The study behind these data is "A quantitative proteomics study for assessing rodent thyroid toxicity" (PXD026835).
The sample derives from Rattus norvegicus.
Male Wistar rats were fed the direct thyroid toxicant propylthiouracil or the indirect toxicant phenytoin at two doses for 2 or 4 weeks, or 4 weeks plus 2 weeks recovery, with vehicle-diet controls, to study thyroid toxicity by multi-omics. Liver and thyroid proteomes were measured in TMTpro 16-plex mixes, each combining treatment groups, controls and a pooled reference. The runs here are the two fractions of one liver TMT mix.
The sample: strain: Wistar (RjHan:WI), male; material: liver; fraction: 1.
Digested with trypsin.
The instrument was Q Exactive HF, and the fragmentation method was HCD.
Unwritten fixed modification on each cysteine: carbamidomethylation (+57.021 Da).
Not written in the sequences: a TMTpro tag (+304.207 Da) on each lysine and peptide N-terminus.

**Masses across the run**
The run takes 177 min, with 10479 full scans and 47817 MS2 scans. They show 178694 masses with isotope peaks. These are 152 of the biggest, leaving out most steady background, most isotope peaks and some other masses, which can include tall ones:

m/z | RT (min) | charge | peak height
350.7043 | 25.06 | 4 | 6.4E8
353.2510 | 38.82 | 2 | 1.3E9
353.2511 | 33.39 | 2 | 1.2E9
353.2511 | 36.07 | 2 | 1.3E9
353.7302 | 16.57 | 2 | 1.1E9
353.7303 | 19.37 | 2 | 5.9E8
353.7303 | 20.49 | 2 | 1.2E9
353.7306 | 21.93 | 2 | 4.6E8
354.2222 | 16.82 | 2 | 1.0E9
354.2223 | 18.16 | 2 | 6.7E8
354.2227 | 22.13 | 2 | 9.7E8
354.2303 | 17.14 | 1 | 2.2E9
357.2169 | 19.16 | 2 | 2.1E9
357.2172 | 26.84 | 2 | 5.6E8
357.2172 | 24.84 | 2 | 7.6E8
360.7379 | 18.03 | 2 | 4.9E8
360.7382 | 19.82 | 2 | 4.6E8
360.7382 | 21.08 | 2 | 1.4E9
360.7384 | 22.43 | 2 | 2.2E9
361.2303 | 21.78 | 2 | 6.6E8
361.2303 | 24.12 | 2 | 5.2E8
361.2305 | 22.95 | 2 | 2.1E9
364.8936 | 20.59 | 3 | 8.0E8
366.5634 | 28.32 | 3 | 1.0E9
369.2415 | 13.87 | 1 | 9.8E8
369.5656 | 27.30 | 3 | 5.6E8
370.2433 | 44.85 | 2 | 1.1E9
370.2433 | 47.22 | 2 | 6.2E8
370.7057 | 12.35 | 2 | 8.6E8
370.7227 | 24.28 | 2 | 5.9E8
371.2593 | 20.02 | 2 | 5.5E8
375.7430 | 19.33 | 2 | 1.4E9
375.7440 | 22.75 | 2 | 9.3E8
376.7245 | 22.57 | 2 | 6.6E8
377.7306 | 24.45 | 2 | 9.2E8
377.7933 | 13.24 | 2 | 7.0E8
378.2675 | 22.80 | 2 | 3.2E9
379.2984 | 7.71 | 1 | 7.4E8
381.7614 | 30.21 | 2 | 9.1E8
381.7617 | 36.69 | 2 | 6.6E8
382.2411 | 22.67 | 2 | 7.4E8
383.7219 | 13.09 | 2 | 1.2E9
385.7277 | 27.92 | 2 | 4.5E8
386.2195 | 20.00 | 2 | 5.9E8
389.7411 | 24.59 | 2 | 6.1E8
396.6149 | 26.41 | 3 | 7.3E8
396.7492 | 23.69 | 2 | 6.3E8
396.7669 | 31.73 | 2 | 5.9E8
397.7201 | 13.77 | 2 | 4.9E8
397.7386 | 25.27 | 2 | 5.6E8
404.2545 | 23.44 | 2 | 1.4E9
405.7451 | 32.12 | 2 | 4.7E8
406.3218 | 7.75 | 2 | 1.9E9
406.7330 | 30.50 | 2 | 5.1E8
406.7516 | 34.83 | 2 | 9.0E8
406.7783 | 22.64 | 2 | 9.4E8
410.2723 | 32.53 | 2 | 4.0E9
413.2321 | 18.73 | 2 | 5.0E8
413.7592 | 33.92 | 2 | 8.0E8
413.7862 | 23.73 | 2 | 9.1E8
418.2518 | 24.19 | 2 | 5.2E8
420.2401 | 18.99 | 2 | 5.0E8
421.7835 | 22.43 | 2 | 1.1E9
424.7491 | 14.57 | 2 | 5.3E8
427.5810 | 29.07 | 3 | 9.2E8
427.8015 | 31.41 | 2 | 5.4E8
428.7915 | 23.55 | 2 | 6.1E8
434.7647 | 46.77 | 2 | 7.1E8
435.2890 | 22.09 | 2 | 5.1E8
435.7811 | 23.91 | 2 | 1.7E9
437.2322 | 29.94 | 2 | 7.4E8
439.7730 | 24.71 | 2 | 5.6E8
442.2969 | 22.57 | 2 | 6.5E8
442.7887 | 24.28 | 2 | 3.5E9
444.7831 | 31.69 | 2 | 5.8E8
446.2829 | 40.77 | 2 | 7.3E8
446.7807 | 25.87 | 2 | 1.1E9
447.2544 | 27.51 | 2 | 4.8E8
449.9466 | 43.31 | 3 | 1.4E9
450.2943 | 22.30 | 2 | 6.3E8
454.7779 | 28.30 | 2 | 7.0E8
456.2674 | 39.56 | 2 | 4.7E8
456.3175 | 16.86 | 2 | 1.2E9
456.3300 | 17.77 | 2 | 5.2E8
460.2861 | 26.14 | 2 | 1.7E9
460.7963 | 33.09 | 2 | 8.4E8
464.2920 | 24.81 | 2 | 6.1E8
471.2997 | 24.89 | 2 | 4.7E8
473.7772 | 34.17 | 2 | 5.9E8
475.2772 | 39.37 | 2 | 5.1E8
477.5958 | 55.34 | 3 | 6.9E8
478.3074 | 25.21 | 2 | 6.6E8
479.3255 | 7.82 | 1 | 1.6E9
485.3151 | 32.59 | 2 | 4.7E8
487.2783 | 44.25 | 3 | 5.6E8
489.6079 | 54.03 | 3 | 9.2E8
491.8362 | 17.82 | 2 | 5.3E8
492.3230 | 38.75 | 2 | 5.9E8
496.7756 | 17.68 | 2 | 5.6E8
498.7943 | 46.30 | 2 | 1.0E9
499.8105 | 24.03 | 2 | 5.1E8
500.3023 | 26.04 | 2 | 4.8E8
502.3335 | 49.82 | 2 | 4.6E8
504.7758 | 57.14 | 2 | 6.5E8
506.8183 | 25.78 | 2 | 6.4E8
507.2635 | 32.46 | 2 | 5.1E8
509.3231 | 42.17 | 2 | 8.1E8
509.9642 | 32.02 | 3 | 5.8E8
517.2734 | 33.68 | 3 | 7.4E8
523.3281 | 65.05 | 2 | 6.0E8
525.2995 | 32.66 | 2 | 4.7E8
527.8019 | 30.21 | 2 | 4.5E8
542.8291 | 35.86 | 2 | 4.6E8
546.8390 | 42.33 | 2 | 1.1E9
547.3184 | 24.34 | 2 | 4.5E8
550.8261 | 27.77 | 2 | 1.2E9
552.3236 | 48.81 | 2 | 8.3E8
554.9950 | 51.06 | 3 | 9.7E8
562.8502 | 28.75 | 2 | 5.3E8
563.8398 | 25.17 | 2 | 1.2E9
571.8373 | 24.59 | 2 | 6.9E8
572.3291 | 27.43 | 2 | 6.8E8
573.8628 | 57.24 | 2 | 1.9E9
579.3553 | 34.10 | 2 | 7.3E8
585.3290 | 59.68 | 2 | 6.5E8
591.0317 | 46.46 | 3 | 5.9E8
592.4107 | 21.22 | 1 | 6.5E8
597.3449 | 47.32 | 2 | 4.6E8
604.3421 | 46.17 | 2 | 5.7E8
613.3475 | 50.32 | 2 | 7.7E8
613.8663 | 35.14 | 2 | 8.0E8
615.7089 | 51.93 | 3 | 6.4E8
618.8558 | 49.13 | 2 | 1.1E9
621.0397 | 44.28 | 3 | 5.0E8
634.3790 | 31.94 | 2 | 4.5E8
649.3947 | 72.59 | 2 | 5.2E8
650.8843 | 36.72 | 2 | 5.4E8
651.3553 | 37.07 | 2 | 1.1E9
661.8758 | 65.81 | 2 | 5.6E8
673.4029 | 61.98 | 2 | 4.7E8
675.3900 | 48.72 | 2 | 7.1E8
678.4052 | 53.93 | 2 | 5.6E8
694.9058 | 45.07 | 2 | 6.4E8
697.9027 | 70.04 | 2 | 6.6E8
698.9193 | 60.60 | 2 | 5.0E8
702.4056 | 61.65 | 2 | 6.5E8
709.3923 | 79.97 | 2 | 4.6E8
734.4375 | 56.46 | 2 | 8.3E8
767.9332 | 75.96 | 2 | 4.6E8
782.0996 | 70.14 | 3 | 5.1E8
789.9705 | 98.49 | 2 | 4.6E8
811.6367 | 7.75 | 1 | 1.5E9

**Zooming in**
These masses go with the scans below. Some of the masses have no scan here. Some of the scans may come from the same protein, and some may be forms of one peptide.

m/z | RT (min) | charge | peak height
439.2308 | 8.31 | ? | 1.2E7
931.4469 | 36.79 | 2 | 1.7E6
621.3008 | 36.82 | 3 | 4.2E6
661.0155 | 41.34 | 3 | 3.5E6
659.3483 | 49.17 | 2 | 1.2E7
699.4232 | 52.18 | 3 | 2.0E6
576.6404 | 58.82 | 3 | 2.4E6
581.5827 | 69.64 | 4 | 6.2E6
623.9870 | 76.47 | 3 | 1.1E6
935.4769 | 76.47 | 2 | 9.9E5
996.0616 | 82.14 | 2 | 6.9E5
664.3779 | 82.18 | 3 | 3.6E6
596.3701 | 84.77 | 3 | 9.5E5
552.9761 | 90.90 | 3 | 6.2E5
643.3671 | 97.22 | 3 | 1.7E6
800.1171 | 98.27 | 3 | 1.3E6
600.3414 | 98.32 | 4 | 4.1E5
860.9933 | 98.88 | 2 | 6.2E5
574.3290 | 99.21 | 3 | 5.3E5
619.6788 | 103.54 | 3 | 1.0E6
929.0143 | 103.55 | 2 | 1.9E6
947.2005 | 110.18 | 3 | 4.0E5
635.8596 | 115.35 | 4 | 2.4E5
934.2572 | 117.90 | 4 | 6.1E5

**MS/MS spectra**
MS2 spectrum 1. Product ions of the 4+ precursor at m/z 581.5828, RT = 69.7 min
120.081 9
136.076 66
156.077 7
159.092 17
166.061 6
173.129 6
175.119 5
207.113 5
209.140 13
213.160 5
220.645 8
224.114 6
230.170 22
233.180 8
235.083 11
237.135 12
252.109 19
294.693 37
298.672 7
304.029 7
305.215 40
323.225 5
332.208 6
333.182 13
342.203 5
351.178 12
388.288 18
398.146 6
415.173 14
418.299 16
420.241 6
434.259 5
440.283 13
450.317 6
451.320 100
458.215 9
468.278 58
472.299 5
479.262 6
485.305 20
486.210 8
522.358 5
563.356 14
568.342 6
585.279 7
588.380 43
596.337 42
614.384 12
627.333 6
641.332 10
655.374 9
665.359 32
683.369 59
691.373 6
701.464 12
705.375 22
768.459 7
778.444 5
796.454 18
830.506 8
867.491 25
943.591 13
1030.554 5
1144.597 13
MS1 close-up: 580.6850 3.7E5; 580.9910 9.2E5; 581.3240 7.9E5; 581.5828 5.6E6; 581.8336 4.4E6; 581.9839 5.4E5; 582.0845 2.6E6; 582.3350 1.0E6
Best candidate: YQSLAYNHVLEIHK [99%]
Peak identities:
- imm(Y), 136.076
- int(HV-CO), 209.140
- int(VL), 213.160
- int(NH-CO), 224.114
- int(HV), 237.135
- int(NH), 252.109
- y2++, 294.693
- tag ion, 305.215
- int(VLE), 342.203
- int(NHV), 351.178
- int(YNH), 415.173
- a1+, 440.283
- y1+, 451.320
- b1+, 468.278
- y5++, 472.299
- int(HVLE), 479.262
- int(AYNH), 486.210
- a2+, 568.342
- y2+, 588.380
- b2+, 596.337
- b8++, 641.332
- a3+, 655.374
- b3-H2O+, 665.359
- b3+, 683.369
- y3+, 701.464
- a4+, 768.459
- b4-H2O+, 778.444
- b4+, 796.454
- y4+, 830.506
- b5+, 867.491
- y5+, 943.591
- b6+, 1030.554
- b7+, 1144.597

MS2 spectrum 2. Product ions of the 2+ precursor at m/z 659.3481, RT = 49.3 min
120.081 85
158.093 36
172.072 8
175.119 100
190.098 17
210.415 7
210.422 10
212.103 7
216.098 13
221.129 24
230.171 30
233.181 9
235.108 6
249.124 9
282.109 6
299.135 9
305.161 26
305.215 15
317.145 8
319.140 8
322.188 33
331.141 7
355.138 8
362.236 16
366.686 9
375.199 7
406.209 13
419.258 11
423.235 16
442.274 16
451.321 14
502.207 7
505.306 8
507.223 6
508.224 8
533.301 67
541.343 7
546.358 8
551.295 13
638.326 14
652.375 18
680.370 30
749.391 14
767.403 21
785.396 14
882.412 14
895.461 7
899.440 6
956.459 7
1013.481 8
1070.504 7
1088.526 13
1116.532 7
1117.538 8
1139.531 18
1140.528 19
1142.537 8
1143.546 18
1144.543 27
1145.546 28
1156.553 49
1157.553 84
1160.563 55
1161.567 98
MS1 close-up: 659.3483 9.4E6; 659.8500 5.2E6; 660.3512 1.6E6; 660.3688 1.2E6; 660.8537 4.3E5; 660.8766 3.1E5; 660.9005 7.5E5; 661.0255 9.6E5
Best candidate: GGNFSQTFR [99%]
Peak identities:
- imm(F), 120.081
- y1-NH3+, 158.093
- int(GN), 172.072
- y1+, 175.119
- int(SQ), 216.098
- int(TF-CO), 221.129
- int(FS), 235.108
- int(TF), 249.124
- int(SQT-H2O), 299.135
- y2-NH3+, 305.161
- tag ion, 305.215
- int(SQT), 317.145
- int(GNF), 319.140
- y2+, 322.188
- b1+, 362.236
- y3-NH3+, 406.209
- b2+, 419.258
- y3+, 423.235
- a3+, 505.306
- b3+, 533.301
- y4+, 551.295
- y5+, 638.326
- a4+, 652.375
- b4+, 680.370
- b5-H2O+, 749.391
- b5+, 767.403
- y6+, 785.396
- y7-NH3+, 882.412
- b6+, 895.461
- y7+, 899.440
- y8+, 956.459

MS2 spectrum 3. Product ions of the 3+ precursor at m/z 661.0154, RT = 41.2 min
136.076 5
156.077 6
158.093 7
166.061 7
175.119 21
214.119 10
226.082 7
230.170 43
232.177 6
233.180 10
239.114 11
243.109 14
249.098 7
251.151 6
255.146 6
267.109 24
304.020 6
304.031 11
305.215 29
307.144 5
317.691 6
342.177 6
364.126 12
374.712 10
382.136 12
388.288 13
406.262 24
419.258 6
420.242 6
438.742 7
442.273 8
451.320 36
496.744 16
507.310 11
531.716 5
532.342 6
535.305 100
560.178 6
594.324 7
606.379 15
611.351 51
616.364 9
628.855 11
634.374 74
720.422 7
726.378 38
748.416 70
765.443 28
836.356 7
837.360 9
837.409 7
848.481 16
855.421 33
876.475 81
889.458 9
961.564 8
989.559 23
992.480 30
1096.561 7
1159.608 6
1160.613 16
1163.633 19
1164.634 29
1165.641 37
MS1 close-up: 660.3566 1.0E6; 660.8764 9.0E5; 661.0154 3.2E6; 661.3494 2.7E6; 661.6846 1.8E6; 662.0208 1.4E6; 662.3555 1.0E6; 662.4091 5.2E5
Best candidate: TEVNQIHEDCK [99%]
Peak identities:
- int(VN), 214.119
- int(HE-CO), 239.114
- int(NQ), 243.109
- int(HE-H2O), 249.098
- int(IH), 251.151
- int(HE), 267.109
- tag ion, 305.215
- int(VNQ), 342.177
- int(HED-H2O), 364.126
- int(HED), 382.136
- b1+, 406.262
- y1+, 451.320
- y5++, 496.744
- a2+, 507.310
- b2+, 535.305
- y2-NH3+, 594.324
- a3+, 606.379
- y2+, 611.351
- b3-H2O+, 616.364
- b3+, 634.374
- a4+, 720.422
- y3+, 726.378
- b4+, 748.416
- y4-H2O+, 837.409
- a5+, 848.481
- y4+, 855.421
- b5+, 876.475
- a6+, 961.564
- b6+, 989.559
- y5+, 992.480

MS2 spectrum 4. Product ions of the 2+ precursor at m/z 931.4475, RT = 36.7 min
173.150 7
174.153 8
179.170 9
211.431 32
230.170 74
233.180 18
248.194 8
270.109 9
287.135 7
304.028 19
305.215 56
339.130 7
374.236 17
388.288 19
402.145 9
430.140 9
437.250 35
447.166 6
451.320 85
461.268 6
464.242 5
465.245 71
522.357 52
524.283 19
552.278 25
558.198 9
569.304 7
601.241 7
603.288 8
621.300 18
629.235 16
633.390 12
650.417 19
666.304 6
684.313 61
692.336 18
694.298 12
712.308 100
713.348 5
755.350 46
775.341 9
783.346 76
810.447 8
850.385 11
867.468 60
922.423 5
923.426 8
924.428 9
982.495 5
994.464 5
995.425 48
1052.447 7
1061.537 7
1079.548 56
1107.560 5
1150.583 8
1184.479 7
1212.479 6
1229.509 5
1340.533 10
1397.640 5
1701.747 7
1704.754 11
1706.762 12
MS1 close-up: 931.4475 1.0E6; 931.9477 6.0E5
Best candidate: CSCAPDGCQAK [99%]
Peak identities:
- int(PDG), 270.109
- tag ion, 305.215
- int(PDGC), 430.140
- a1+, 437.250
- y1+, 451.320
- b1+, 465.245
- y2+, 522.357
- a2+, 524.283
- b2+, 552.278
- int(PDGCQ), 558.198
- int(PDGCQA), 629.235
- y3-NH3+, 633.390
- y3+, 650.417
- a3+, 684.313
- b3-H2O+, 694.298
- b3+, 712.308
- a4+, 755.350
- b4+, 783.346
- y4+, 810.447
- y5+, 867.468
- y6+, 982.495
- b6+, 995.425
- b7+, 1052.447
- y7-H2O+, 1061.537
- y7+, 1079.548
- y8+, 1150.583
- a8+, 1184.479
- b8+, 1212.479
- b9+, 1340.533
- y10+, 1397.640

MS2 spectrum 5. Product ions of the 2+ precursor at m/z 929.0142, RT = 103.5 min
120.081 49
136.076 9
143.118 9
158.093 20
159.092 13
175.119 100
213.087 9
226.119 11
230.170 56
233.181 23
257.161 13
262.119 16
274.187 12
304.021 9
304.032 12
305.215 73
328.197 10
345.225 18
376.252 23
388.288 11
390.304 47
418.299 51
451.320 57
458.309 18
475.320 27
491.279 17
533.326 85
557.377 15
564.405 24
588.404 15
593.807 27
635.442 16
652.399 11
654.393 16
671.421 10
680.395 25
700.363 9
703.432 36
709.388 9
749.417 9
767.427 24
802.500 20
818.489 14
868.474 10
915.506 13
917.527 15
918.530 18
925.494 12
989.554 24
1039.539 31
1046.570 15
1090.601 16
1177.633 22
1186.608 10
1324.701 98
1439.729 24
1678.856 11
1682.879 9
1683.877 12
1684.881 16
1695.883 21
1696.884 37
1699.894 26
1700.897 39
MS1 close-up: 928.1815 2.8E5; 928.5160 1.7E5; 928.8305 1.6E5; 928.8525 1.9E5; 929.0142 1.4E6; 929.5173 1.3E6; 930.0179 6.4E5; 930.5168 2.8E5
Best candidate: LDFSTGNFNVLAVR [99%]
Peak identities:
- imm(F), 120.081
- y1-NH3+, 158.093
- y1+, 175.119
- y2-NH3+, 257.161
- int(NF), 262.119
- y2+, 274.187
- tag ion, 305.215
- y3-NH3+, 328.197
- y3+, 345.225
- a1+, 390.304
- b1+, 418.299
- y4+, 458.309
- b2+, 533.326
- y5+, 557.377
- a3+, 652.399
- y6-NH3+, 654.393
- y6+, 671.421
- b3+, 680.395
- b4-H2O+, 749.417
- b4+, 767.427
- y7+, 818.489
- b5+, 868.474
- y8-NH3+, 915.506
- b6+, 925.494
- y9+, 989.554
- b7+, 1039.539
- y10+, 1090.601
- y11+, 1177.633
- b8+, 1186.608
- y12+, 1324.701
- y13+, 1439.729

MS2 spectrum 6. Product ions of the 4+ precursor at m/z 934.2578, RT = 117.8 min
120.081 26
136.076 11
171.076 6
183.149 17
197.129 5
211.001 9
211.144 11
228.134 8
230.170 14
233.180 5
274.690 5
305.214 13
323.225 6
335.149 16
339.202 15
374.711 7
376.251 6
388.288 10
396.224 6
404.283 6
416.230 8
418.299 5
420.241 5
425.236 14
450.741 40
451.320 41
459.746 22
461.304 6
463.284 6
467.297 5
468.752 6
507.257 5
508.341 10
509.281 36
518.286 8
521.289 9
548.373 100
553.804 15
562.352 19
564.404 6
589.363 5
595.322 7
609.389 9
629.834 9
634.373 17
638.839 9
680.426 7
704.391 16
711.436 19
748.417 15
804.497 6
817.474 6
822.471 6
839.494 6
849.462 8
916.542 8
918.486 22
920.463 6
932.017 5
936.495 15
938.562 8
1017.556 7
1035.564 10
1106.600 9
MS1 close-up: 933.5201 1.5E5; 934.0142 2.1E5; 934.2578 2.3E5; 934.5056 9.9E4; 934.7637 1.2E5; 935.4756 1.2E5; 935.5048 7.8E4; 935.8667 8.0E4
Best candidate: DTLNTSVATSIAGFFAEPIQGVN(deam)GVVQYPK via the M+1 peak [80%]
Peak identities:
- imm(F), 120.081
- imm(Y), 136.076
- int(PI-CO), 183.149
- int(PI), 211.144
- int(LN), 228.134
- y2++, 274.690
- tag ion, 305.214
- int(PIQ), 339.202
- int(PIQG), 396.224
- b1+, 420.241
- y1+, 451.320
- b2+, 521.289
- y2+, 548.373
- b3+, 634.373
- y3+, 711.436
- b4+, 748.417
- y4-NH3+, 822.471
- y4+, 839.494
- b5+, 849.462
- b6-H2O+, 918.486
- b6+, 936.495
- y5+, 938.562
- b7-H2O+, 1017.556
- b7+, 1035.564
- b8+, 1106.600

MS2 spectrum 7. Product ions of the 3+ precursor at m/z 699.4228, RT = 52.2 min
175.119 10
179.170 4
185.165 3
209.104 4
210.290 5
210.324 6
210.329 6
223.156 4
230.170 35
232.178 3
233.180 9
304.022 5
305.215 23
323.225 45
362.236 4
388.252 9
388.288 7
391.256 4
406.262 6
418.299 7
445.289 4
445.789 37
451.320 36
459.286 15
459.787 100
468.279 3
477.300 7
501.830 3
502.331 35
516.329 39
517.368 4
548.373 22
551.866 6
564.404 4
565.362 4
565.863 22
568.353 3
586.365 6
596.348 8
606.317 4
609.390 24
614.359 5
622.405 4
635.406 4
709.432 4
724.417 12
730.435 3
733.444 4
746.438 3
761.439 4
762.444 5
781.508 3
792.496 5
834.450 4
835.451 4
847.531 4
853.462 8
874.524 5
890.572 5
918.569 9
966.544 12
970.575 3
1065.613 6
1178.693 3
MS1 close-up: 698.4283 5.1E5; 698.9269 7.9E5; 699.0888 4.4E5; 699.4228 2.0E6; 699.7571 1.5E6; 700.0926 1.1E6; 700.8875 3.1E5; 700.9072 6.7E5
Best candidate: no confident match

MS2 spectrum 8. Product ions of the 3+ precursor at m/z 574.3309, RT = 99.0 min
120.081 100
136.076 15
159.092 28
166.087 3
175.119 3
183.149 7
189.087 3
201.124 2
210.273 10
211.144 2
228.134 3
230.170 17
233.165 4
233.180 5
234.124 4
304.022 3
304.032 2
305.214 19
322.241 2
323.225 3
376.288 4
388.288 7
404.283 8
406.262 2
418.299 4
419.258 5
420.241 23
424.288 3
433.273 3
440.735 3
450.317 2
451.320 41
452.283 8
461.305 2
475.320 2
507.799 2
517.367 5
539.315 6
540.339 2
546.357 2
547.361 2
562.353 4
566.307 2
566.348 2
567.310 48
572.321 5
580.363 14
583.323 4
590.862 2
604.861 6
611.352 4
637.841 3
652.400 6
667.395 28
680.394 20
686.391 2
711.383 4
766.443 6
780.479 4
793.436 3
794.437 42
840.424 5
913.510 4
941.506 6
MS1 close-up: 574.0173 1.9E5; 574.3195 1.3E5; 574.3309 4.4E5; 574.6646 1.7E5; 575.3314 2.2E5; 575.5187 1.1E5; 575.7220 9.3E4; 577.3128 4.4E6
Best candidate: DFINFISEK [99%]
Peak identities:
- imm(F), 120.081
- int(IS), 201.124
- int(IN), 228.134
- tag ion, 305.214
- b1+, 420.241
- y1+, 451.320
- a2+, 539.315
- y2-H2O+, 562.353
- b2+, 567.310
- y2+, 580.363
- a3+, 652.400
- y3+, 667.395
- b3+, 680.394
- a4+, 766.443
- y4+, 780.479
- b4+, 794.437
- a5+, 913.510
- b5+, 941.506

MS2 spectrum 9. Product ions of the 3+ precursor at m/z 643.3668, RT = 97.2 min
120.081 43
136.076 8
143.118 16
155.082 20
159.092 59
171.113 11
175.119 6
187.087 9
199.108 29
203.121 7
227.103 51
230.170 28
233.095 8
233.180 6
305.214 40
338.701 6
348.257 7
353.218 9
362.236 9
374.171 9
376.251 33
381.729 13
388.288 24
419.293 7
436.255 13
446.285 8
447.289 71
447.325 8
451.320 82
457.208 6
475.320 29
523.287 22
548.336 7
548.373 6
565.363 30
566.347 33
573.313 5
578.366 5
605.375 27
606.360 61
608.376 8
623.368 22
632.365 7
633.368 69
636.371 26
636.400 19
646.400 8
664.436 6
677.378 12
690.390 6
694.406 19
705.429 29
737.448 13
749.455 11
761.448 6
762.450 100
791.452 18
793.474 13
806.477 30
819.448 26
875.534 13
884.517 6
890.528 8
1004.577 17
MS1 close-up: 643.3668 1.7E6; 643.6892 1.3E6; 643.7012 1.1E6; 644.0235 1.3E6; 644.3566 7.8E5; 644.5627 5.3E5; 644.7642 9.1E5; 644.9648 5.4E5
Best candidate: GLMVGIEMVQDK [99%]
Peak identities:
- tag ion, 305.214
- y3-H2O++, 338.701
- b1+, 362.236
- a2+, 447.325
- y1+, 451.320
- b2+, 475.320
- y2-H2O+, 548.336
- y2+, 566.347
- a3+, 578.366
- b3+, 606.360
- y3-NH3+, 677.378
- y3+, 694.406
- b4+, 705.429
- b5+, 762.450
- y4+, 793.474
- b6+, 875.534
- b7+, 1004.577

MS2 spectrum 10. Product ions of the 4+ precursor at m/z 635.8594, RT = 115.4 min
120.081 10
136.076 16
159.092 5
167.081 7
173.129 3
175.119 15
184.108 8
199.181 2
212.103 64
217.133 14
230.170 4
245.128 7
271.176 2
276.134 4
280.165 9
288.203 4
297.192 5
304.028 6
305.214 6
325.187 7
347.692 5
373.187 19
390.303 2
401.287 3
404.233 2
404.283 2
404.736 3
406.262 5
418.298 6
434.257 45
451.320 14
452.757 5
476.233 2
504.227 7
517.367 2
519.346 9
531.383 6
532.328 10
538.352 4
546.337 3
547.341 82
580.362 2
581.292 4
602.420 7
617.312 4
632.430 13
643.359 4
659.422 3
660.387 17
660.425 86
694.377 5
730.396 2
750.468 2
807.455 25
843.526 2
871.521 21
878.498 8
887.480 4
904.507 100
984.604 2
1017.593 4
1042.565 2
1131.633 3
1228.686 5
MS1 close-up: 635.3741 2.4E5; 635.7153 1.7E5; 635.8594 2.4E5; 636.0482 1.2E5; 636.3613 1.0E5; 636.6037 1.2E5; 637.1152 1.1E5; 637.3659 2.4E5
Best candidate: EM(ox)LIAQNSSLEFKLHR [75%]
Peak identities:
- imm(F), 120.081
- y1+, 175.119
- tag ion, 305.214
- a1+, 406.262
- b1+, 434.257
- b2+, 581.292
- b3+, 694.377
- b4+, 807.455
- b5+, 878.498

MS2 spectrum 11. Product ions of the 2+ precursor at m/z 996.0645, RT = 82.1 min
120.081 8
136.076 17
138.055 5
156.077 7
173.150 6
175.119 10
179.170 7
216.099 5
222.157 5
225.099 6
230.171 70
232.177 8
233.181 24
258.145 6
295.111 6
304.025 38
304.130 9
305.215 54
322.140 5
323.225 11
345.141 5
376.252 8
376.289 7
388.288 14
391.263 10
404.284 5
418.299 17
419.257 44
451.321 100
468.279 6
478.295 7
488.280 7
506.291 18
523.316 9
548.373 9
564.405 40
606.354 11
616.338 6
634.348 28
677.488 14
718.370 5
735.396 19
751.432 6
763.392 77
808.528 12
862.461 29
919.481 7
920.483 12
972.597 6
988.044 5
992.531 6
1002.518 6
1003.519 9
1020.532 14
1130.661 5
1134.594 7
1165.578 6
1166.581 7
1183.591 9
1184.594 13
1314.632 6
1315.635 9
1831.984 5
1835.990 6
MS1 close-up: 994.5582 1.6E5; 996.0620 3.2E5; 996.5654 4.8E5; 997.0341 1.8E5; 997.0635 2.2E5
Best candidate: NSQEVGTYMLLK [99%]
Peak identities:
- imm(Y), 136.076
- int(SQ), 216.099
- int(VGT), 258.145
- int(YM), 295.111
- int(GTY-H2O), 304.130
- tag ion, 305.215
- int(GTY), 322.140
- int(SQE), 345.141
- a1+, 391.263
- b1+, 419.257
- y1+, 451.321
- a2+, 478.295
- b2-H2O+, 488.280
- b2+, 506.291
- y2+, 564.405
- a3+, 606.354
- b3-H2O+, 616.338
- b3+, 634.348
- y3+, 677.488
- a4+, 735.396
- b4+, 763.392
- y4+, 808.528
- b5+, 862.461
- b6+, 919.481
- a7+, 992.531
- b7-H2O+, 1002.518
- b7+, 1020.532
- b8-H2O+, 1165.578
- b8-H2O+ iso1, 1166.581
- b8+, 1183.591
- b9+, 1314.632
- b9+ iso1, 1315.635

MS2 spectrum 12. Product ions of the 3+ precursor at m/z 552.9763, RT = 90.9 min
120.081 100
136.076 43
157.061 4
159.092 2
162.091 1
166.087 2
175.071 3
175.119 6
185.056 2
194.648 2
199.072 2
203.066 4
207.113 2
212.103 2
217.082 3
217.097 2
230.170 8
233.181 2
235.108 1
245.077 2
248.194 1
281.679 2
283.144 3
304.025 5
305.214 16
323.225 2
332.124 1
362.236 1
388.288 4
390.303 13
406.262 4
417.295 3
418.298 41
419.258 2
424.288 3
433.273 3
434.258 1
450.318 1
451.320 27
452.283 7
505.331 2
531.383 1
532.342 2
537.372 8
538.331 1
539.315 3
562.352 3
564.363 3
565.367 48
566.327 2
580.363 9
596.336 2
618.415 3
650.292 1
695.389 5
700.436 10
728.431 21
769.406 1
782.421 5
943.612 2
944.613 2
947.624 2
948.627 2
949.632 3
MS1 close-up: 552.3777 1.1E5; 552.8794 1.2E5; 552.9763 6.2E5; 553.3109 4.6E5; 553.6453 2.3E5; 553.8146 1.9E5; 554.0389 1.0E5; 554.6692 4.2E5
Best candidate: LFYFSDEK [99%]
Peak identities:
- imm(F), 120.081
- imm(Y), 136.076
- int(SD-CO), 175.071
- int(SD-H2O), 185.056
- int(SD), 203.066
- int(FS-CO), 207.113
- int(DE-CO), 217.082
- int(FS-H2O), 217.097
- int(FS), 235.108
- int(DE), 245.077
- y2-H2O++, 281.679
- tag ion, 305.214
- a1+, 390.303
- b1+, 418.298
- y1+, 451.320
- a2+, 537.372
- y2-H2O+, 562.352
- b2+, 565.367
- y2+, 580.363
- y3+, 695.389
- a3+, 700.436
- b3+, 728.431
- y4+, 782.421

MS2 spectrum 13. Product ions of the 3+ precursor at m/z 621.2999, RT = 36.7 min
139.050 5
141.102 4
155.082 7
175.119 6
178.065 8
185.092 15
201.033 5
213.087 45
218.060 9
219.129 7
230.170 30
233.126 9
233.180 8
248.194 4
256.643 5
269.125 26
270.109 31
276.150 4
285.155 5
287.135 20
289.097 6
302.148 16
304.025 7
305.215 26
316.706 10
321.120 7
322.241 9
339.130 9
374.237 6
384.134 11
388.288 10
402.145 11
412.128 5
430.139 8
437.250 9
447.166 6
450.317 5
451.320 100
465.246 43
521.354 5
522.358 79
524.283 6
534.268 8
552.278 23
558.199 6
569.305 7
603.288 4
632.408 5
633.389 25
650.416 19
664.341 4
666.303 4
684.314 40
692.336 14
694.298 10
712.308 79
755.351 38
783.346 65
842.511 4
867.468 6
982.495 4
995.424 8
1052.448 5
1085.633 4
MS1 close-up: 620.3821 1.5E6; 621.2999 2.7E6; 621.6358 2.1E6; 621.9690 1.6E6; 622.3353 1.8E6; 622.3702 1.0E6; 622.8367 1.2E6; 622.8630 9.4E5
Same neutral mass as scan 4, at another charge and at about the same time. Shared peaks include scan 4's b4+, b6+, b7+, y1+, y2+, y3+, y5+ and y6+.
Best candidate: CSCAPDGCQAK [99%]
Peak identities:
- int(PD-CO), 185.092
- int(PD), 213.087
- int(GC), 218.060
- int(PDG), 270.109
- int(CQ), 289.097
- tag ion, 305.215
- int(PDGC), 430.139
- a1+, 437.250
- y1+, 451.320
- b1+, 465.246
- y2+, 522.358
- a2+, 524.283
- b2-H2O+, 534.268
- b2+, 552.278
- int(PDGCQ), 558.199
- y3-H2O+, 632.408
- y3-NH3+, 633.389
- y3+, 650.416
- a3+, 684.314
- b3-H2O+, 694.298
- b3+, 712.308
- a4+, 755.351
- b4+, 783.346
- y5+, 867.468
- y6+, 982.495
- b6+, 995.424
- b7+, 1052.448

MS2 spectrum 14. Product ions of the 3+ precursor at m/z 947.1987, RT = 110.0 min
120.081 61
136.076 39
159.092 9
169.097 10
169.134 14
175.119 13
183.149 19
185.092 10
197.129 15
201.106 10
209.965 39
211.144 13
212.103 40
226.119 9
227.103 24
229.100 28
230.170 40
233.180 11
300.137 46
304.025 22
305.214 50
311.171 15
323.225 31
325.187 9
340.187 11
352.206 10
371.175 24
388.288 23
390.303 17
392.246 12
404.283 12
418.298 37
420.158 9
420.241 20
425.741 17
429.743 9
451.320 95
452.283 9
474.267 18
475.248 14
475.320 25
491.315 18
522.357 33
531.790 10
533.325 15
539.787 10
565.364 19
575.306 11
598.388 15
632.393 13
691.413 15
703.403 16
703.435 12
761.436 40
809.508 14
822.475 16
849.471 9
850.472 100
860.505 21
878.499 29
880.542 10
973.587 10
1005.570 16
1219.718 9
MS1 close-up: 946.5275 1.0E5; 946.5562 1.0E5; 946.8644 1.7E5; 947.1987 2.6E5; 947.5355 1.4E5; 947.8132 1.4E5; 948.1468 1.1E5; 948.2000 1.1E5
Best candidate: GIGNGFPMAAVVTTPEIASSLAK [90%]
Peak identities:
- imm(F), 120.081
- int(PMA), 300.137
- tag ion, 305.214
- int(PEI), 340.187
- int(PMAA), 371.175
- y1+, 451.320
- b2+, 475.320
- y2+, 522.357
- b5+, 703.403
- y5+, 809.508
- a6+, 822.475
- b6+, 850.472
- y6+, 880.542
- y9+, 1219.718

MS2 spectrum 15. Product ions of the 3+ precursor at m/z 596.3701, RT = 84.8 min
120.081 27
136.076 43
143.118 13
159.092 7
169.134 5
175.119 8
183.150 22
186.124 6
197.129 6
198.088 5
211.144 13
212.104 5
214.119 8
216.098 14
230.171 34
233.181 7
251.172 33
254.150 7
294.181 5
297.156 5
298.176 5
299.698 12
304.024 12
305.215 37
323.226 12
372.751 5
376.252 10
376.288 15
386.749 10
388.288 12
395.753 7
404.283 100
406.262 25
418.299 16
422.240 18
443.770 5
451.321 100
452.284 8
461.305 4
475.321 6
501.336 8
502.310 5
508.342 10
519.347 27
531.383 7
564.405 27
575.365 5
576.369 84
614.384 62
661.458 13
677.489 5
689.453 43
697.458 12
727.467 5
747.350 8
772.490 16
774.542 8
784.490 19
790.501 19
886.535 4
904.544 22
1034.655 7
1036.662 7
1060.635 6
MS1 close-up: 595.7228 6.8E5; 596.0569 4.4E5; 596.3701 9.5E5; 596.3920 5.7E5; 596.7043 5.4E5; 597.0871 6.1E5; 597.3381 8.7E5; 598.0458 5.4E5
Best candidate: TLGLTNVGIYK [99%]
Peak identities:
- imm(Y), 136.076
- int(NV-CO), 186.124
- int(TN-H2O), 198.088
- int(NV), 214.119
- int(TN), 216.098
- tag ion, 305.215
- b1+, 406.262
- y1+, 451.321
- b2-H2O+, 501.336
- b2+, 519.347
- b3+, 576.369
- y2+, 614.384
- a4+, 661.458
- b4+, 689.453
- y3+, 727.467
- b5-H2O+, 772.490
- y4+, 784.490
- b5+, 790.501
- b6-H2O+, 886.535
- b6+, 904.544
- b8+, 1060.635

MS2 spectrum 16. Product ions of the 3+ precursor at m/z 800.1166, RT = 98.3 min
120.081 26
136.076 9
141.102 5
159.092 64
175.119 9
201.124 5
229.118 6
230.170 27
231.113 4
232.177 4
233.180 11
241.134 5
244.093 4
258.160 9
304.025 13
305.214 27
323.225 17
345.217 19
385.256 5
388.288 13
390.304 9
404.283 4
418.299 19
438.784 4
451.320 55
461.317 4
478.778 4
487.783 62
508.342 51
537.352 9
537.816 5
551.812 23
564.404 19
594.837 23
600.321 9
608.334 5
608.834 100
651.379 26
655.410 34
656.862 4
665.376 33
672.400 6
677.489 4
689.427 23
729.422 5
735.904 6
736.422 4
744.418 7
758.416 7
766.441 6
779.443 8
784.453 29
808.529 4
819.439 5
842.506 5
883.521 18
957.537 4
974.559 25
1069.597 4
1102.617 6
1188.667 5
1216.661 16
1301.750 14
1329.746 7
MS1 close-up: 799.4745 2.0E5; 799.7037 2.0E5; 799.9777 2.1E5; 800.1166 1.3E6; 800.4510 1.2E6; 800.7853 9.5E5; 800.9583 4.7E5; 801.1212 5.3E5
Best candidate: RLDGIDQNLWVEFGK [99%]
Peak identities:
- imm(F), 120.081
- imm(W), 159.092
- int(LD-CO), 201.124
- int(LD), 229.118
- int(DQ), 244.093
- tag ion, 305.214
- b3++, 345.217
- y1+, 451.320
- b1+, 461.317
- b6-H2O++, 478.778
- b6++, 487.783
- y2+, 508.342
- b7++, 551.812
- b8-NH3++, 600.321
- b8++, 608.834
- y3+, 655.410
- b9-NH3++, 656.862
- b9++, 665.376
- b3-NH3+, 672.400
- b3+, 689.427
- b4-NH3+, 729.422
- b10++, 758.416
- y4-H2O+, 766.441
- y4+, 784.453
- b5-NH3+, 842.506
- y5+, 883.521
- b6-NH3+, 957.537
- b6+, 974.559
- y6+, 1069.597
- b7+, 1102.617
- a8+, 1188.667
- b8+, 1216.661
- a9+, 1301.750
- b9+, 1329.746

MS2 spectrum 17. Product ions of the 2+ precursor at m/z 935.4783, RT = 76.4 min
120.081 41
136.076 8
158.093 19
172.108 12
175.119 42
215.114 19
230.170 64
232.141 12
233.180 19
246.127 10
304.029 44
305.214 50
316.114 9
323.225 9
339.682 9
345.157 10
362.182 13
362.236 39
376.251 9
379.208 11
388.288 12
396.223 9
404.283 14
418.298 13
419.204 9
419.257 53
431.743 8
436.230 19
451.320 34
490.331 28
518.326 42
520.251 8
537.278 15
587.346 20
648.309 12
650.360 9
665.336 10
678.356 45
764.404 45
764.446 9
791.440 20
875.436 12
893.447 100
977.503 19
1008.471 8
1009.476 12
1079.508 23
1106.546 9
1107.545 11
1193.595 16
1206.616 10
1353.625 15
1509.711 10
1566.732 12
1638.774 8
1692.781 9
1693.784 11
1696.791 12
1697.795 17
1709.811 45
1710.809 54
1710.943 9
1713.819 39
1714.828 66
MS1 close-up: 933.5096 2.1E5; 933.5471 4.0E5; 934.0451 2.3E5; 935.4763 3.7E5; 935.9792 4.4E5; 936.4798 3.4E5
Best candidate: GGVCIADEVQTGFGR [99%]
Peak identities:
- imm(F), 120.081
- y1-NH3+, 158.093
- y1+, 175.119
- y2-NH3+, 215.114
- y2+, 232.141
- tag ion, 305.214
- int(ADE), 316.114
- int(CIA), 345.157
- y3-NH3+, 362.182
- b1+, 362.236
- y3+, 379.208
- y4-NH3+, 419.204
- b2+, 419.257
- y4+, 436.230
- a3+, 490.331
- b3+, 518.326
- y5-NH3+, 520.251
- y5+, 537.278
- y6-NH3+, 648.309
- a4+, 650.360
- y6+, 665.336
- b4+, 678.356
- y7+, 764.404
- b5+, 791.440
- y8-H2O+, 875.436
- y8+, 893.447
- b7+, 977.503
- y9+, 1008.471
- y10+, 1079.508
- b8+, 1106.546
- b8+ iso1, 1107.545

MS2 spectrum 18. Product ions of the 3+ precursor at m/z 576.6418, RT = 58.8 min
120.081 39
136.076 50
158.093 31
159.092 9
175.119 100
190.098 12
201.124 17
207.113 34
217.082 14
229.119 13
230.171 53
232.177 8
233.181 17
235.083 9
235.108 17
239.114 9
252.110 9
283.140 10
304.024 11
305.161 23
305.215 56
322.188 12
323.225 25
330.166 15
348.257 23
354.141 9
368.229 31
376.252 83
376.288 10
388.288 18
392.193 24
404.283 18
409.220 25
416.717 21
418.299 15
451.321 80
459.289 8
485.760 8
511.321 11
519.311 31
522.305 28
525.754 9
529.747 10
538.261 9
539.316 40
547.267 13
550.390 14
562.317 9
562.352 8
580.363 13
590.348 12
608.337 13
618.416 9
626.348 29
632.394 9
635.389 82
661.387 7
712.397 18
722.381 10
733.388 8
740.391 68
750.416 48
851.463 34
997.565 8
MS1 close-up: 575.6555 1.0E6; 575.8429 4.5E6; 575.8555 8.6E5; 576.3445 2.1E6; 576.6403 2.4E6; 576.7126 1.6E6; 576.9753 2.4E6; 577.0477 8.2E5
Best candidate: AYSNHTDIISFR [99%]
Peak identities:
- imm(F), 120.081
- imm(Y), 136.076
- y1-NH3+, 158.093
- y1+, 175.119
- int(IS), 201.124
- int(SF-CO), 207.113
- int(TD), 217.082
- int(DI), 229.119
- int(SF), 235.108
- int(HT), 239.114
- int(NH), 252.110
- y2-NH3+, 305.161
- tag ion, 305.215
- y2+, 322.188
- int(TDI), 330.166
- a1+, 348.257
- int(HTD), 354.141
- b1+, 376.252
- y3-NH3+, 392.193
- y3+, 409.220
- y8-H2O++, 485.760
- a2+, 511.321
- y4+, 522.305
- b7-H2O++, 538.261
- b2+, 539.316
- b7++, 547.267
- b3-H2O+, 608.337
- b3+, 626.348
- y5+, 635.389
- a4+, 712.397
- b4-H2O+, 722.381
- y6-NH3+, 733.388
- b4+, 740.391
- y6+, 750.416
- y7+, 851.463

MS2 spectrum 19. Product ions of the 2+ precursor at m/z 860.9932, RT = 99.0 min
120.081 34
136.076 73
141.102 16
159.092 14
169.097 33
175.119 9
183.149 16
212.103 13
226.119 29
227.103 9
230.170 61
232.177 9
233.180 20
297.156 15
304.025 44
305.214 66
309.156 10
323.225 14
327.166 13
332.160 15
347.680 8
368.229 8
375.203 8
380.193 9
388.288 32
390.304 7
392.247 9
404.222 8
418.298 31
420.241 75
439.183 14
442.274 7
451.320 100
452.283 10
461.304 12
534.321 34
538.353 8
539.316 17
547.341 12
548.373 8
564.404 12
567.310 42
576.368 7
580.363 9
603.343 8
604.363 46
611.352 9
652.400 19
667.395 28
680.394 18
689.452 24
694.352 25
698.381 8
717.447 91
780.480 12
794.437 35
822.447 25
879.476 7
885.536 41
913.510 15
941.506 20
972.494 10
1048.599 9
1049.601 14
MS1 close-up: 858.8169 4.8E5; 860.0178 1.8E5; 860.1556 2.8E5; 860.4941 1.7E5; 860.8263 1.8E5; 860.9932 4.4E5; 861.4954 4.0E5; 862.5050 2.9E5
The same neutral mass as scan 8, in a different charge state and at about the same time. The peaks in common include scan 8's b2+, b3+, b4+, b5+, y1+, y2+, y3+ and y4+.
Best candidate: DFINFISEK [99%]
Peak identities:
- imm(F), 120.081
- tag ion, 305.214
- int(FIN), 375.203
- a1+, 392.247
- b1+, 420.241
- y1+, 451.320
- a2+, 539.316
- b2+, 567.310
- y2+, 580.363
- a3+, 652.400
- y3+, 667.395
- b3+, 680.394
- y4+, 780.480
- b4+, 794.437
- a5+, 913.510
- b5+, 941.506
Probable second peptide in the scan: LEGIPAYIVVPQTAPNCK (3+), giving b2+ 547.341, b3+ 604.363, y2+ 611.352, b4+ 717.447, y4+ 822.447, b6+ 885.536, b7+ 1048.599

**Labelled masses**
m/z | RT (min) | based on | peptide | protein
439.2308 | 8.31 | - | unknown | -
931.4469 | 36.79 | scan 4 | CSCAPDGCQAK | Agxt2
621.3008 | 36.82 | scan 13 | CSCAPDGCQAK | Agxt2
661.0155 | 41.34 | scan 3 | TEVNQIHEDCK | Agxt2
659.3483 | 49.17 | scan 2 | GGNFSQTFR | Agxt2
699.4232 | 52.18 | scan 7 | unknown | -
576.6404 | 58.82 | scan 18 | AYSNHTDIISFR | Agxt2
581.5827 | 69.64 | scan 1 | YQSLAYNHVLEIHK | Agxt2
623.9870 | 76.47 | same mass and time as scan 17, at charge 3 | GGVCIADEVQTGFGR | Agxt2
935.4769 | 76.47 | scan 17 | GGVCIADEVQTGFGR | Agxt2
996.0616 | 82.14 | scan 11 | NSQEVGTYMLLK | Agxt2
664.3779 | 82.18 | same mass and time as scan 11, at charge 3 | NSQEVGTYMLLK | Agxt2
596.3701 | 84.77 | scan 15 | TLGLTNVGIYK | Agxt2
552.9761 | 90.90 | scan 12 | LFYFSDEK | Tram1
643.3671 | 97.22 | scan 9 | GLMVGIEMVQDK | Agxt2
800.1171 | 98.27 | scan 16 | RLDGIDQNLWVEFGK | Kyat1
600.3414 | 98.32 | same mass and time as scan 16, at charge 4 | RLDGIDQNLWVEFGK | Kyat1
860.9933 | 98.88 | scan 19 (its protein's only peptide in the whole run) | DFINFISEK | Tmx1 (rests on one peptide)
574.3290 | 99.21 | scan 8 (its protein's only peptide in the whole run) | DFINFISEK | Tmx1 (rests on one peptide)
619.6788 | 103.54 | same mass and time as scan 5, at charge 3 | LDFSTGNFNVLAVR | Tram1
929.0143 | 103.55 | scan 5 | LDFSTGNFNVLAVR | Tram1
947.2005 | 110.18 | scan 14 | GIGNGFPMAAVVTTPEIASSLAK | Agxt2
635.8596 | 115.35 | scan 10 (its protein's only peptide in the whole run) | EM(ox)LIAQNSSLEFKLHR (uncertain) | Rmnd5a, if the peptide is right (rests on one peptide)
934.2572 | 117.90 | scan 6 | DTLNTSVATSIAGFFAEPIQGVN(deam)GVVQYPK via the M+1 peak (uncertain) | Agxt2, if the peptide is right

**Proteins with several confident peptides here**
- Scans 1, 2, 3, 4, 9, 11, 13, 14, 15, 17 and 18: 10 peptides of Alanine--glyoxylate aminotransferase 2, mitochondrial (Agxt2, Q64565). These scans cover residues 56-69, 181-192, 202-212, 250-260, 312-326, 349-371, 404-415, 433-444, 453-463 and 472-480 of its 512 residues. Scan 6 may belong here too.
- Scans 5 and 12: 2 peptides of Translocating chain-associated membrane protein 1 (Tram1, Q5XI41). These scans cover residues 238-245 and 284-297 of its 374 residues.